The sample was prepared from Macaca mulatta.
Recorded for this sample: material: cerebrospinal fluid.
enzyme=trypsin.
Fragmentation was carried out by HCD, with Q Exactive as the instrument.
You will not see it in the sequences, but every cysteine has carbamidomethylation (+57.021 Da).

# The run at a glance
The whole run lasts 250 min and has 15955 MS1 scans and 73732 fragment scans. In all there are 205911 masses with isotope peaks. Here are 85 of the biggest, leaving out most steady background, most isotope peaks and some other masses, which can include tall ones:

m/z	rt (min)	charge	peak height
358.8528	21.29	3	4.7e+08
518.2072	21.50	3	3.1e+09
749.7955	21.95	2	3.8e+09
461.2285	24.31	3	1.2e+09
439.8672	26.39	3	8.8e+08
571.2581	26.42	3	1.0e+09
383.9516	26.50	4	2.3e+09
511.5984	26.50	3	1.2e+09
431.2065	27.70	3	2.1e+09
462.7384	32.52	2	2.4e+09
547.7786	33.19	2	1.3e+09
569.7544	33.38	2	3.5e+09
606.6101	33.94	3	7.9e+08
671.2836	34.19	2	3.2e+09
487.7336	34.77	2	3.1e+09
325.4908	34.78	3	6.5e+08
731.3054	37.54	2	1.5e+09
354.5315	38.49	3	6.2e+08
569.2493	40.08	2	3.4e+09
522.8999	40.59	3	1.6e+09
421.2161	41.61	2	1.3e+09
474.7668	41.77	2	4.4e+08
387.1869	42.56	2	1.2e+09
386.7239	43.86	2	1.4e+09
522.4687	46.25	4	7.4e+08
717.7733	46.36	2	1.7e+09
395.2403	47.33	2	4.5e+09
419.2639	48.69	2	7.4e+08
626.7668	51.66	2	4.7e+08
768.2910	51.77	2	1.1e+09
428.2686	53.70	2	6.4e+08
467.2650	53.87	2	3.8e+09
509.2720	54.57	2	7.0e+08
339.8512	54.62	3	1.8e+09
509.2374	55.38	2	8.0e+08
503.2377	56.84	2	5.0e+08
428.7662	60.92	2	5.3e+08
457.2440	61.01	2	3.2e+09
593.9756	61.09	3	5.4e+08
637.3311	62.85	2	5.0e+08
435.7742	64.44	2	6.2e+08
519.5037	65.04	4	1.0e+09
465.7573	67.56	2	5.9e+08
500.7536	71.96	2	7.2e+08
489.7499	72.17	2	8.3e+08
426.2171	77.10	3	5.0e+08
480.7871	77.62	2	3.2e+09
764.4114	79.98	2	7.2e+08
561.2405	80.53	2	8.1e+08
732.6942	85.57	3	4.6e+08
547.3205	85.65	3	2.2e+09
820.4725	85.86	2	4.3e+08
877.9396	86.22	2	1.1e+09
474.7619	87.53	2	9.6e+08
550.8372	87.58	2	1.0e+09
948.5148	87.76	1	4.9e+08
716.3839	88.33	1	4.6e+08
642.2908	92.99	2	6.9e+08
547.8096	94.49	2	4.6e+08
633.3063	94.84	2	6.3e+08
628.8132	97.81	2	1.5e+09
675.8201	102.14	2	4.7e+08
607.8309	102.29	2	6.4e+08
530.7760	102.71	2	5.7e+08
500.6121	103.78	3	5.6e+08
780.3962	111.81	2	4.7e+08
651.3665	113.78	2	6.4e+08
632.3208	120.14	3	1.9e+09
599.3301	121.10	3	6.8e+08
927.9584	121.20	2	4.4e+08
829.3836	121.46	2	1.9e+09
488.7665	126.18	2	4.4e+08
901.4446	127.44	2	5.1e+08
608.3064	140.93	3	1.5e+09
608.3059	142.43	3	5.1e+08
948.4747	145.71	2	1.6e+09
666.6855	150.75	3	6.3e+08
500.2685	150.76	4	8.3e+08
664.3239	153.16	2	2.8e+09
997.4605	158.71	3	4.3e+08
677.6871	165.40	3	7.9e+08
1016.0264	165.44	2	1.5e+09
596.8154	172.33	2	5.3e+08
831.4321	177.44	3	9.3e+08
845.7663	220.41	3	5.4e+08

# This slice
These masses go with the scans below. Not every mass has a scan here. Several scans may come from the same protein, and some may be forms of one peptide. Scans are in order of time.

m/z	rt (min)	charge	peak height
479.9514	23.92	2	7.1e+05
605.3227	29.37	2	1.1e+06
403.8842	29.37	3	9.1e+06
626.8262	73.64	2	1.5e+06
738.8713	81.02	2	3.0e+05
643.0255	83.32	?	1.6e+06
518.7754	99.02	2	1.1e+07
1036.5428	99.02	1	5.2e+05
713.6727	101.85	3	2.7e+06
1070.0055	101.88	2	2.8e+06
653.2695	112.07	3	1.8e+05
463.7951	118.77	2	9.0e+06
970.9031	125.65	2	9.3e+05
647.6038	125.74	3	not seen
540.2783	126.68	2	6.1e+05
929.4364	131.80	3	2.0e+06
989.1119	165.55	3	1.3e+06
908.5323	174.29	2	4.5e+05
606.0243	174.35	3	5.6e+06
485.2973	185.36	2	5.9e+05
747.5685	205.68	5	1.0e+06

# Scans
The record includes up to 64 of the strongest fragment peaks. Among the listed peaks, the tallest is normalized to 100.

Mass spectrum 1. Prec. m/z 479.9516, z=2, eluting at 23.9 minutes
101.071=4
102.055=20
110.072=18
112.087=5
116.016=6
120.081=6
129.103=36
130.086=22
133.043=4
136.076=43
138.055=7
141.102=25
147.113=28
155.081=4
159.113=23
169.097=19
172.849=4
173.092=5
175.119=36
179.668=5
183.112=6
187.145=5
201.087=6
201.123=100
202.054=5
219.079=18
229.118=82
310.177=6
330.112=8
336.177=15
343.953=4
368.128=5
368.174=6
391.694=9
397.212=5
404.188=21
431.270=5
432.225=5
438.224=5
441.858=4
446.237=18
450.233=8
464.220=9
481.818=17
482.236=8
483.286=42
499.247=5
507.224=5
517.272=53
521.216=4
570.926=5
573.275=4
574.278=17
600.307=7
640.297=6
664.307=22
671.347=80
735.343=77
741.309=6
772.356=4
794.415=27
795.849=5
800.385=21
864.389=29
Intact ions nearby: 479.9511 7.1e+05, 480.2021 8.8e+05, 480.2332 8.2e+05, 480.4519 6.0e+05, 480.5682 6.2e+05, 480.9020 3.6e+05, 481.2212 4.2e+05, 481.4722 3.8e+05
Annotated peaks: none
Call: none found

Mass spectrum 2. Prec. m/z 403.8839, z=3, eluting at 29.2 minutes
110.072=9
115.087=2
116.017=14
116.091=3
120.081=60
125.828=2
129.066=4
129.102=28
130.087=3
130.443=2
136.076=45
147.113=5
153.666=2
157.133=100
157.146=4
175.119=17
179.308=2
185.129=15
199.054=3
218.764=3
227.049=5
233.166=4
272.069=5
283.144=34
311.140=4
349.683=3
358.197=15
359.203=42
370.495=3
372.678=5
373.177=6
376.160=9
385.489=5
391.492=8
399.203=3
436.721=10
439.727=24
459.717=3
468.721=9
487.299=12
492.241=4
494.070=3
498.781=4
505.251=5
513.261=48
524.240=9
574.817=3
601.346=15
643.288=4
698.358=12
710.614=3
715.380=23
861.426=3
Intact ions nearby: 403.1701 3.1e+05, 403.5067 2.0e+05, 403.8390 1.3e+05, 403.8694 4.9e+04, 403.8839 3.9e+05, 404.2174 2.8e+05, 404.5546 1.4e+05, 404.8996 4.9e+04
Annotated peaks: {"Imm-F": 120.081, "Imm-Y": 136.076, "a2": 157.133, "y1": 175.119, "b2": 185.129, "int. FY-CO": 283.144, "int. FY": 311.140, "y6-NH3²⁺": 349.683, "y6²⁺": 358.197, "y3": 359.203, "y7²⁺": 439.727, "y4": 487.299, "y8²⁺": 513.261, "y5": 601.346, "y6-NH3": 698.358, "y6": 715.380, "y7-NH3": 861.426}
Call: AIFYNNKPSR (firm)
From: Cystatin fetuin-B-type domain-containing protein (EGK_11810, G7MJ29)

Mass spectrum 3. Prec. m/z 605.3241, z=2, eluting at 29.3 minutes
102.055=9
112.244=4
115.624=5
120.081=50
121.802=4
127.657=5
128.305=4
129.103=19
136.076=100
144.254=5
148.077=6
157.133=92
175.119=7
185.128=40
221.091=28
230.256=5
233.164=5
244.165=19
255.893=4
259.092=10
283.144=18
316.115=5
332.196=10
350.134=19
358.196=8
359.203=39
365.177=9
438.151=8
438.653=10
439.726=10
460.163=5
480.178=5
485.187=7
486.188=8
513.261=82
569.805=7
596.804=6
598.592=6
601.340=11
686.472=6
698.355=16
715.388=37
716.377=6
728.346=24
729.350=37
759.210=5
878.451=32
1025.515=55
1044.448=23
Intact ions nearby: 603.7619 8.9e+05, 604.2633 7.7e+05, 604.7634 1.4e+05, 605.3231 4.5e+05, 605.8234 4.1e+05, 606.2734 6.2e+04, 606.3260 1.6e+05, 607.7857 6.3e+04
Same neutral mass as scan 2, at another charge and at about the same time. Shared peaks include scan 2's b2, y1, y3, y5, y6, y6²⁺, y7²⁺ and y8²⁺.
Annotated peaks: {"Imm-F": 120.081, "Imm-Y": 136.076, "a2": 157.133, "y1": 175.119, "b2": 185.128, "b3": 332.196, "y6²⁺": 358.196, "y3": 359.203, "y7²⁺": 439.726, "y8²⁺": 513.261, "y9²⁺": 569.805, "prec-NH3²⁺": 596.804, "y5": 601.340, "y6-NH3": 698.355, "y6": 715.388, "y7": 878.451, "y8": 1025.515}
Call: AIFYNNKPSR (firm)
From: Cystatin fetuin-B-type domain-containing protein (EGK_11810, G7MJ29)

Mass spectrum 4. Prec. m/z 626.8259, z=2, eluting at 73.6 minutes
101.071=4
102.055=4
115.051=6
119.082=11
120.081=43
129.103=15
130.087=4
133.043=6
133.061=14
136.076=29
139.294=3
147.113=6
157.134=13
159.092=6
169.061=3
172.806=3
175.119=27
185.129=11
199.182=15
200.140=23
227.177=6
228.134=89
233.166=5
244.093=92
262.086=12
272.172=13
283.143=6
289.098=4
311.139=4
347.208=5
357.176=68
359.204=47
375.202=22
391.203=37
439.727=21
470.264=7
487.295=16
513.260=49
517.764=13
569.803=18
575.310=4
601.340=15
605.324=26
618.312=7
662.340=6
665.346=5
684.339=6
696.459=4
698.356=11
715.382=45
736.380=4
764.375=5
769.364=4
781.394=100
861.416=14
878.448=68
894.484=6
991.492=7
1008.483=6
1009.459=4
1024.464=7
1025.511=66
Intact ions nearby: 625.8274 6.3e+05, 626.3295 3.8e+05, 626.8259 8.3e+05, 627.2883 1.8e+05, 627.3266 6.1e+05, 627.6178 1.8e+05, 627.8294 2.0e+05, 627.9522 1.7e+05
Compared with scan 3, the neutral mass is about 43.00 Da heavier. Shared peaks include scan 3's y3, y5, y6, y7, y7²⁺, y8, y8²⁺ and y9²⁺. Moved by the same mass: scan 3's b2 to 228.134, b3 to 375.202.
Annotated peaks: {"b1": 115.051, "Imm-F": 120.081, "Imm-Y": 136.076, "y1": 175.119, "a2": 200.140, "b2": 228.134, "int. FY-CO": 283.143, "int. FY": 311.139, "a3": 347.208, "y3": 359.204, "b3": 375.202, "y7²⁺": 439.727, "y4": 487.295, "y8²⁺": 513.260, "y9²⁺": 569.803, "y5": 601.340, "prec-NH3²⁺": 618.312, "y6-NH3": 698.356, "y6": 715.382, "y7-NH3": 861.416, "y7": 878.448, "b8": 991.492, "y8-NH3": 1008.483, "y8": 1025.511}
Call: [Carbamyl]-AIFYNNKPSR (good)
From: Cystatin fetuin-B-type domain-containing protein (EGK_11810, G7MJ29)

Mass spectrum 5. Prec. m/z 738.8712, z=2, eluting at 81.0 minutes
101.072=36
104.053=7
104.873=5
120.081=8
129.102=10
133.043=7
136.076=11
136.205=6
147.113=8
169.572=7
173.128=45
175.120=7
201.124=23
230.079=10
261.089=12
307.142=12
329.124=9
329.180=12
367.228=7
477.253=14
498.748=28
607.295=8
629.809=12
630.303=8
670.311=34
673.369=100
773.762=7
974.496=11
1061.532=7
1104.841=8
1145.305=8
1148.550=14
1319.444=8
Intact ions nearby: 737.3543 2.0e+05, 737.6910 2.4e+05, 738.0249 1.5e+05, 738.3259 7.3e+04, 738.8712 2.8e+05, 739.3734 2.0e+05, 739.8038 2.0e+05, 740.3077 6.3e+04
Annotated peaks: {"Imm-Q": 101.072, "y1-H2O": 129.102, "Imm-C(cam)": 133.043, "y1": 147.113, "a2": 173.128, "b2": 201.124, "y2": 307.142, "b3": 329.180, "y4": 477.253, "y12-H2O²⁺": 629.809, "y12-NH3²⁺": 630.303, "y6": 673.369, "y9": 974.496, "y10": 1061.532, "y11": 1148.550}
Call: SLQSSDSVPVGLCK (firm)
From: Cystatin fetuin-B-type domain-containing protein (EGK_11810, G7MJ29)

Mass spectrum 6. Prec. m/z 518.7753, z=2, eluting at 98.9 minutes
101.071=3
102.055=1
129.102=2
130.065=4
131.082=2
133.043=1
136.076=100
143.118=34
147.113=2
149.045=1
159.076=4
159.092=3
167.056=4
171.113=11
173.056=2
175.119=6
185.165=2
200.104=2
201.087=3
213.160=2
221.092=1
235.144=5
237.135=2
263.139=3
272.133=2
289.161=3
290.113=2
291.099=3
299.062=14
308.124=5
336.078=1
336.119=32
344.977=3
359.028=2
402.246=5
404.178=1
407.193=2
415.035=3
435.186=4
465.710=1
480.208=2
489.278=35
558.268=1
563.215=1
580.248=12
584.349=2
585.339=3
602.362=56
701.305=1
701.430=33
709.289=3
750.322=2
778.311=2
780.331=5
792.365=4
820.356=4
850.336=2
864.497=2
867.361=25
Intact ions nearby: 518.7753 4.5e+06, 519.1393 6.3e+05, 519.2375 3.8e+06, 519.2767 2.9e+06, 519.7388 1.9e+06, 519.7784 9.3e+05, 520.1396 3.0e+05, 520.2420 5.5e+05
Annotated peaks: {"Imm-Y": 136.076, "b2": 173.056, "y1": 175.119, "int. VL-CO": 185.165, "int. VL": 213.160, "int. GY": 221.092, "int. YV-CO": 235.144, "int. YV": 263.139, "y2-NH3": 272.133, "y2": 289.161, "a3": 308.124, "b3": 336.119, "y3": 402.246, "a4": 407.193, "b4": 435.186, "y4": 489.278, "y5-H2O": 584.349, "y5-NH3": 585.339, "y5": 602.362, "y6": 701.430, "y7": 864.497}
Call: DGYVLSLNR (firm)
From: Cystatin fetuin-B-type domain-containing protein (EGK_11810, G7MJ29)

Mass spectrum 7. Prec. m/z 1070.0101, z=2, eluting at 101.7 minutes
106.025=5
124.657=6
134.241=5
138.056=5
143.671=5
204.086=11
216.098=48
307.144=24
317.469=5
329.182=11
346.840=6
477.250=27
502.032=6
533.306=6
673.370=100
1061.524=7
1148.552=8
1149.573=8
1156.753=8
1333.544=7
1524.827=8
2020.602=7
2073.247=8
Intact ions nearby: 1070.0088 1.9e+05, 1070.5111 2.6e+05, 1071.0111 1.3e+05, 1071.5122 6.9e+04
Relative to scan 5, the neutral mass is about 662.28 Da heavier. Shared peaks include scan 5's y2, y4, y6, y10 and y11.
Annotated peaks: {"b2": 216.098, "y2": 307.144, "b3": 329.182, "y4": 477.250, "y6": 673.370, "y10": 1061.524, "y11": 1148.552}
Call: SQISSCSLQSSDSVPVGLCK (good)
From: Cystatin fetuin-B-type domain-containing protein (EGK_11810, G7MJ29)

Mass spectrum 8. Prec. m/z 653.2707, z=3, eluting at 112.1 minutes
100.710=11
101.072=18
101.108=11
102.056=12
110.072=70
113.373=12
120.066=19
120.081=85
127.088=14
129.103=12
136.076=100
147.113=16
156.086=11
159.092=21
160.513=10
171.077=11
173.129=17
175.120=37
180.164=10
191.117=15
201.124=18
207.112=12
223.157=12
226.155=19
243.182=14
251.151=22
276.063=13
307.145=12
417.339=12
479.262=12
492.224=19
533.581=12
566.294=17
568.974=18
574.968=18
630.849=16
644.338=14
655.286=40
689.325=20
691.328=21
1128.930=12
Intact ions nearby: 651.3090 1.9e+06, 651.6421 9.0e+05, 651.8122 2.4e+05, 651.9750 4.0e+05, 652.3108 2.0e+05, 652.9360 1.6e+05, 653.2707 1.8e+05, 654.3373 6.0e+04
Annotated peaks: {"Imm-Q": 101.072, "Imm-K": 101.108, "Imm-F": 120.081, "y1-H2O": 129.103, "Imm-Y": 136.076, "y1": 147.113, "b2": 276.063, "y2": 307.145, "y4": 492.224, "y5": 655.286}
Call: DCGM[Oxidation]TPFYQSVYGQCK as its M+1 isotope (fair); DCGMTP[Oxidation]FYQSVYGQCK as its M+1 isotope (speculative)
From: Cystatin fetuin-B-type domain-containing protein (EGK_11810, G7MJ29), if the peptide is right

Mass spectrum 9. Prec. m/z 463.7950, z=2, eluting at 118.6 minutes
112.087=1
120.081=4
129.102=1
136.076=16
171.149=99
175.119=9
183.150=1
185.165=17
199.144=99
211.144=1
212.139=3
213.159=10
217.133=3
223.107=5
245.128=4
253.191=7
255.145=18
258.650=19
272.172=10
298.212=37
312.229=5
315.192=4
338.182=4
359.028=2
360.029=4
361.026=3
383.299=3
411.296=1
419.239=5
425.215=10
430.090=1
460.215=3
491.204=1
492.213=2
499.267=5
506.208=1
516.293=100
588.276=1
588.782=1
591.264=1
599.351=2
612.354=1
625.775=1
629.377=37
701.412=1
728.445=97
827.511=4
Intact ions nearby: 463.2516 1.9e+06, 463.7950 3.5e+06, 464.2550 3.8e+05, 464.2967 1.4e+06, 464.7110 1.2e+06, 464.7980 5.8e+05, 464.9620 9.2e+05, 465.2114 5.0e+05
Annotated peaks: {"Imm-R-NH3": 112.087, "Imm-F": 120.081, "a2": 171.149, "y1": 175.119, "int. LP-CO": 183.150, "int. VL-CO": 185.165, "b2": 199.144, "int. LP": 211.144, "int. VL": 213.159, "int. PF-CO": 217.133, "int. PF": 245.128, "y2-NH3": 255.145, "y4²⁺": 258.650, "y2": 272.172, "b3": 298.212, "int. VVL": 312.229, "y5²⁺": 315.192, "a4": 383.299, "b4": 411.296, "y3": 419.239, "y4-NH3": 499.267, "y4": 516.293, "y5-NH3": 612.354, "y5": 629.377, "y6": 728.445, "y7": 827.511}
Call: VVVLPFPR (firm)
From: Cystatin fetuin-B-type domain-containing protein (EGK_11810, G7MJ29)

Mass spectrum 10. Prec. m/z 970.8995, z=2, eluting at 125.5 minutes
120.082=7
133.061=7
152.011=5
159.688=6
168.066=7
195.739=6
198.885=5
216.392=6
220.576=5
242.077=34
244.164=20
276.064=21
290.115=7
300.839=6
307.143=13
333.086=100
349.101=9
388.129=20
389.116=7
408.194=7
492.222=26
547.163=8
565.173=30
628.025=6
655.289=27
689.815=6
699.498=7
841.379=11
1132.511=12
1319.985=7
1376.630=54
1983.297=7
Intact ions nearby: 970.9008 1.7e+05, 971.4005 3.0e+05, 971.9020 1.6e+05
Annotated peaks: {"Imm-F": 120.082, "b2": 276.064, "y2-NH3": 290.115, "y2": 307.143, "b3": 333.086, "int. CGM": 349.101, "int. PFY": 408.194, "y4": 492.222, "b5-H2O": 547.163, "b5": 565.173, "y5": 655.289, "y7": 841.379, "y9": 1132.511, "y11": 1376.630}
Call: DCGMTPFYQSVYGQCK (firm)
From: Cystatin fetuin-B-type domain-containing protein (EGK_11810, G7MJ29)

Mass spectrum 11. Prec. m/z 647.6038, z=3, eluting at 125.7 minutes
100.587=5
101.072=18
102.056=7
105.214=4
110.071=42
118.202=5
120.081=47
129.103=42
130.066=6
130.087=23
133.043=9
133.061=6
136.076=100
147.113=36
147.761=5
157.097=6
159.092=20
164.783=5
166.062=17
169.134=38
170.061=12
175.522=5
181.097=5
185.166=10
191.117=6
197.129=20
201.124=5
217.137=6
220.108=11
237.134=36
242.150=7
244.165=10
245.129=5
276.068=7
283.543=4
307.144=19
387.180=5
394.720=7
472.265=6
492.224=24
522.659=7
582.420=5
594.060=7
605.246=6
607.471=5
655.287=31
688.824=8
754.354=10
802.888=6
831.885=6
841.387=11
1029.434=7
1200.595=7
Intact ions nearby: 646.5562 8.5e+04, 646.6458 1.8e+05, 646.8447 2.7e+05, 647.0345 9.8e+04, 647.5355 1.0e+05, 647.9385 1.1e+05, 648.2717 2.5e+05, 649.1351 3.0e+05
The same neutral mass as scan 10, at another charge and at about the same time. Recurring here: scan 10's b2, y2, y4, y5 and y7.
Annotated peaks: {"Imm-Q": 101.072, "Imm-F": 120.081, "y1-H2O": 129.103, "y1-NH3": 130.087, "Imm-C(cam)": 133.043, "Imm-Y": 136.076, "y1": 147.113, "int. PF": 245.129, "b2": 276.068, "y2": 307.144, "y4": 492.224, "y5": 655.287, "y11²⁺": 688.824, "y6": 754.354, "y7": 841.387}
Call: DCGMTPFYQSVYGQCK (firm)
From: Cystatin fetuin-B-type domain-containing protein (EGK_11810, G7MJ29)

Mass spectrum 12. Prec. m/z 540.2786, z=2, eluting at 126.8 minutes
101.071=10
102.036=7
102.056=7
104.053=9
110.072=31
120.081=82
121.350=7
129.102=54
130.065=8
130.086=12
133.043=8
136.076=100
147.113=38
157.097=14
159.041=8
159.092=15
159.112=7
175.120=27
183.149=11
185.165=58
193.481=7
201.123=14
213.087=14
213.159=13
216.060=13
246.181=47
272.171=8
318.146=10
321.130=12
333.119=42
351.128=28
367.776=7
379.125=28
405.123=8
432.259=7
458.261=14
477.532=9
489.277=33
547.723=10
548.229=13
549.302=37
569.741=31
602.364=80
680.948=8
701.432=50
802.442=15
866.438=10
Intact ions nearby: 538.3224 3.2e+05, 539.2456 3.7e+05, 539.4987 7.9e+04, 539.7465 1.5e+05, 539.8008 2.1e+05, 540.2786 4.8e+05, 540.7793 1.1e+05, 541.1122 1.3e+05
Relative to scan 6, the neutral mass is about 43.01 Da heavier. The peaks in common include scan 6's y1, y4, y5 and y6. Shifted by that mass: scan 6's b2 to 216.060, b3 to 379.125.
Annotated peaks: {"Imm-Y": 136.076, "b1": 159.041, "y1": 175.120, "b2": 216.060, "a3": 351.128, "b3": 379.125, "y4": 489.277, "y5": 602.364, "y6": 701.432}
Call: [Carbamyl]-DGYVLSLNR (good)
From: Cystatin fetuin-B-type domain-containing protein (EGK_11810, G7MJ29)

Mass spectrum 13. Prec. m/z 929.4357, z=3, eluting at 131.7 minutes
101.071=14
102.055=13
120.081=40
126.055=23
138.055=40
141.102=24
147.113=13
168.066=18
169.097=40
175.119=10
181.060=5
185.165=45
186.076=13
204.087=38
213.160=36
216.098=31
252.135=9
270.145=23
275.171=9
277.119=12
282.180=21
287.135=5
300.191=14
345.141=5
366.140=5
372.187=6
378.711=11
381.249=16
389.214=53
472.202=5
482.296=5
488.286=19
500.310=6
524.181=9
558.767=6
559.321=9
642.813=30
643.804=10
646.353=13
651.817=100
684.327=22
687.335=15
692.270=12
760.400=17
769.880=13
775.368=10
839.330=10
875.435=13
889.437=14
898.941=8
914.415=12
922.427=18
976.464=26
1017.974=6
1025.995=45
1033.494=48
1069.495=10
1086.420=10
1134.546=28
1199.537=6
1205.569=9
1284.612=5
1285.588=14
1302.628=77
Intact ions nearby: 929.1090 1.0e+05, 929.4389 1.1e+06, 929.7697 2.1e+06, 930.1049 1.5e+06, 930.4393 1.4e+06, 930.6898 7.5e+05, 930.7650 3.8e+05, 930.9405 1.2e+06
Annotated peaks: {"Imm-Q": 101.071, "Imm-E": 102.055, "Imm-F": 120.081, "int. AP-CO": 141.102, "y1": 147.113, "int. AP": 169.097, "a2": 185.165, "b2": 213.160, "int. SQ": 216.098, "int. PAT-H2O": 252.135, "int. PAT": 270.145, "y2": 275.171, "int. FE": 277.119, "b3-H2O": 282.180, "int. SQA": 287.135, "b3": 300.191, "int. ESQ": 345.141, "y3-NH3": 372.187, "b4-H2O": 381.249, "y3": 389.214, "b5-H2O": 482.296, "y4": 488.286, "b5": 500.310, "int. TCDF": 524.181, "y11-H2O²⁺": 558.767, "y5": 559.321, "y13-H2O²⁺": 642.813, "y6": 646.353, "y13²⁺": 651.817, "y14²⁺": 687.335, "y7": 760.400, "b7": 775.368, "y8": 889.437, "b8": 922.427, "y9": 976.464, "y10": 1033.494, "b9": 1069.495, "y11": 1134.546, "y12": 1205.569, "y13-H2O": 1284.612, "b11": 1285.588, "y13": 1302.628}
Call: LVSVTCDFFESQAPATGSENSAVNQK (firm)
From: Cystatin fetuin-B-type domain-containing protein (EGK_11810, G7MJ29)

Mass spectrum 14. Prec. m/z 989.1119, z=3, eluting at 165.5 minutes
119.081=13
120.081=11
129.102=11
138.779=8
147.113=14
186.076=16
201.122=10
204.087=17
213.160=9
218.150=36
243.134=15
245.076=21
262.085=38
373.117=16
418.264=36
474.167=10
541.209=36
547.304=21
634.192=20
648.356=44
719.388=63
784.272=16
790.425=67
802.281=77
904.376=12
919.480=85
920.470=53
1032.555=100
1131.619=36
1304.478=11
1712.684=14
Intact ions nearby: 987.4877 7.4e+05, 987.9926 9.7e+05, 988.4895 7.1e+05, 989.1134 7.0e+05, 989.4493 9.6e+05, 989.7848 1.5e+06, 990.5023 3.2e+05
Annotated peaks: {"y1-H2O": 129.102, "y1": 147.113, "y2-NH3": 201.122, "int. VL": 213.160, "y2": 218.150, "int. LE": 243.134, "int. DE": 245.076, "b2": 262.085, "int. CPD": 373.117, "y4": 418.264, "b4": 474.167, "int. PDCPA": 541.209, "y5": 547.304, "b5": 634.192, "y6": 648.356, "y7": 719.388, "b7-H2O": 784.272, "y8": 790.425, "b7": 802.281, "y9": 919.480, "y10": 1032.555, "y11": 1131.619}
Call: TCPDCPAPTSTDLSSDEVLEAATESLAK (firm)
From: Cystatin fetuin-B-type domain-containing protein (EGK_11810, G7MJ29)

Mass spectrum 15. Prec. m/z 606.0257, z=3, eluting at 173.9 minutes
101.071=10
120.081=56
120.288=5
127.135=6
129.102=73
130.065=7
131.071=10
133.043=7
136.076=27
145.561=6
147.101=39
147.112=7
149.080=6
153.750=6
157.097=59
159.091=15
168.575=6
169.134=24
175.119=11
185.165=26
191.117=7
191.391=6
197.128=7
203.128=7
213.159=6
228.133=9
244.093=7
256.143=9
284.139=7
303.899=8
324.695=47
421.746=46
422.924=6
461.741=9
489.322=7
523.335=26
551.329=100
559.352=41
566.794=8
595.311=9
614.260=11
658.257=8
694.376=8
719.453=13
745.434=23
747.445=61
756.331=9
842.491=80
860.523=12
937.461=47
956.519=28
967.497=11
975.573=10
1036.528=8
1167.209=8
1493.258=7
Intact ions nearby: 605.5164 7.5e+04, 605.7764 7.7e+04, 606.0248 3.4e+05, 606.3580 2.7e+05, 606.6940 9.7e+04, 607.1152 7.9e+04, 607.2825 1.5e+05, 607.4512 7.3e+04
Annotated peaks: {"Imm-W": 159.091, "int. PV-CO": 169.134, "y1": 175.119, "int. VL-CO": 185.165, "int. PV": 197.128, "int. VL": 213.159, "int. LN": 228.133, "int. PW-CO": 256.143, "int. PW": 284.139, "b6²⁺": 324.695, "y7²⁺": 421.746, "a5": 523.335, "b5": 551.329, "y5": 559.352, "a7": 719.453, "y6": 745.434, "b7": 747.445, "y7": 842.491, "b8": 860.523, "y8": 956.519}
Call: RSPPLPVLNPWALLSR (firm)
From: Cystatin fetuin-B-type domain-containing protein (EGK_11810, G7MJ29)

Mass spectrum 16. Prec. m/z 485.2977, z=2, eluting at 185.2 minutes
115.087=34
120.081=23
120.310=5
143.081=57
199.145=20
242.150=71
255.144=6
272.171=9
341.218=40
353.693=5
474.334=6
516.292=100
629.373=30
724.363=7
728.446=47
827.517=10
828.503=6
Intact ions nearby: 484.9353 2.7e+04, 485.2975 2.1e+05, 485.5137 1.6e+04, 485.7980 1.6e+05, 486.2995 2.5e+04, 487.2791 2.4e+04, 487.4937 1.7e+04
Against scan 9, this peptide measures about 43.01 Da heavier. The peaks in common include scan 9's y2, y4, y5, y6 and y7. Shifted by that mass: that scan's b2 to 242.150, b3 to 341.218.
Annotated peaks: {"a1": 115.087, "Imm-F": 120.081, "b1": 143.081, "int. VV": 199.145, "b2": 242.150, "y2-NH3": 255.144, "y2": 272.171, "b3": 341.218, "y4": 516.292, "y5": 629.373, "y6": 728.446, "y7": 827.517}
Call: [Carbamyl]-VVVLPFPR (good)
From: Cystatin fetuin-B-type domain-containing protein (EGK_11810, G7MJ29)

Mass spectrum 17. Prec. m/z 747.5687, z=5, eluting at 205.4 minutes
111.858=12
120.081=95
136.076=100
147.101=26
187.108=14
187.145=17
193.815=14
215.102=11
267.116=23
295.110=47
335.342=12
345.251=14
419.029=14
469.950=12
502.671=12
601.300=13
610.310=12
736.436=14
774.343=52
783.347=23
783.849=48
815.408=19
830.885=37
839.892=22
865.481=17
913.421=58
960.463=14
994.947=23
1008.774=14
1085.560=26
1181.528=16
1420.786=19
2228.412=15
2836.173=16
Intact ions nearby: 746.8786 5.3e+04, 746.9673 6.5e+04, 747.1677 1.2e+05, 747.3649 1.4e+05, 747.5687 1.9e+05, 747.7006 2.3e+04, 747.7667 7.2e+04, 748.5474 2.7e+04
Annotated peaks: {"Imm-F": 120.081, "Imm-Y": 136.076, "int. DV-CO": 187.108, "int. DV": 215.102, "y10²⁺": 601.300, "b14-H2O²⁺": 774.343, "b14²⁺": 783.347, "b14²⁺+i": 783.849, "y14²⁺": 815.408, "b15-H2O²⁺": 830.885, "b15²⁺": 839.892, "b16²⁺": 913.421, "b17²⁺": 994.947}
Call: VNDAQEHRQDDLGSLFYLTLDVLETDCHVLSK as its M+3 isotope (tentative)
From: Cystatin fetuin-B-type domain-containing protein (EGK_11810, G7MJ29), if the peptide is right

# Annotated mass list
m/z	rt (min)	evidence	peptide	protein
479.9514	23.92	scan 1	unlabelled	-
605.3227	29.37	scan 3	AIFYNNKPSR	Cystatin fetuin-B-type domain-containing protein (G7MJ29)
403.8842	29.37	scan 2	AIFYNNKPSR	Cystatin fetuin-B-type domain-containing protein (G7MJ29)
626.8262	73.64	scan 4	[Carbamyl]-AIFYNNKPSR	Cystatin fetuin-B-type domain-containing protein (G7MJ29)
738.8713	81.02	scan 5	SLQSSDSVPVGLCK	Cystatin fetuin-B-type domain-containing protein (G7MJ29)
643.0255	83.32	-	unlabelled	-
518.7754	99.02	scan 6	DGYVLSLNR	Cystatin fetuin-B-type domain-containing protein (G7MJ29)
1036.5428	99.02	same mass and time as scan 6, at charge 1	DGYVLSLNR	Cystatin fetuin-B-type domain-containing protein (G7MJ29)
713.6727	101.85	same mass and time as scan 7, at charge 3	SQISSCSLQSSDSVPVGLCK	Cystatin fetuin-B-type domain-containing protein (G7MJ29)
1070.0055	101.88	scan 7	SQISSCSLQSSDSVPVGLCK	Cystatin fetuin-B-type domain-containing protein (G7MJ29)
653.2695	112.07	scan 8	DCGM[Oxidation]TPFYQSVYGQCK as its M+1 isotope (uncertain)	Cystatin fetuin-B-type domain-containing protein (G7MJ29), if the peptide is right
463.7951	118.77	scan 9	VVVLPFPR	Cystatin fetuin-B-type domain-containing protein (G7MJ29)
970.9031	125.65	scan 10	DCGMTPFYQSVYGQCK	Cystatin fetuin-B-type domain-containing protein (G7MJ29)
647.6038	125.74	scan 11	DCGMTPFYQSVYGQCK	Cystatin fetuin-B-type domain-containing protein (G7MJ29)
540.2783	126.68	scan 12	[Carbamyl]-DGYVLSLNR	Cystatin fetuin-B-type domain-containing protein (G7MJ29)
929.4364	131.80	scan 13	LVSVTCDFFESQAPATGSENSAVNQK	Cystatin fetuin-B-type domain-containing protein (G7MJ29)
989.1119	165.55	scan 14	TCPDCPAPTSTDLSSDEVLEAATESLAK	Cystatin fetuin-B-type domain-containing protein (G7MJ29)
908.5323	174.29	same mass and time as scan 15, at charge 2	RSPPLPVLNPWALLSR	Cystatin fetuin-B-type domain-containing protein (G7MJ29)
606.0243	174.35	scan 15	RSPPLPVLNPWALLSR	Cystatin fetuin-B-type domain-containing protein (G7MJ29)
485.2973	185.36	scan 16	[Carbamyl]-VVVLPFPR	Cystatin fetuin-B-type domain-containing protein (G7MJ29)
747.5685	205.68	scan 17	VNDAQEHRQDDLGSLFYLTLDVLETDCHVLSK as its M+3 isotope (uncertain)	Cystatin fetuin-B-type domain-containing protein (G7MJ29), if the peptide is right

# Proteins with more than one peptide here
- Scans 2, 3, 4, 5, 6, 7, 9, 10, 11, 12, 13, 14, 15 and 16: 9 peptides of Cystatin fetuin-B-type domain-containing protein (EGK_11810, G7MJ29). These scans cover residues 19-34, 58-66, 103-128, 150-177, 219-238, 249-274 and 353-360 of its 382 residues. Scans 8 and 17 may belong here too.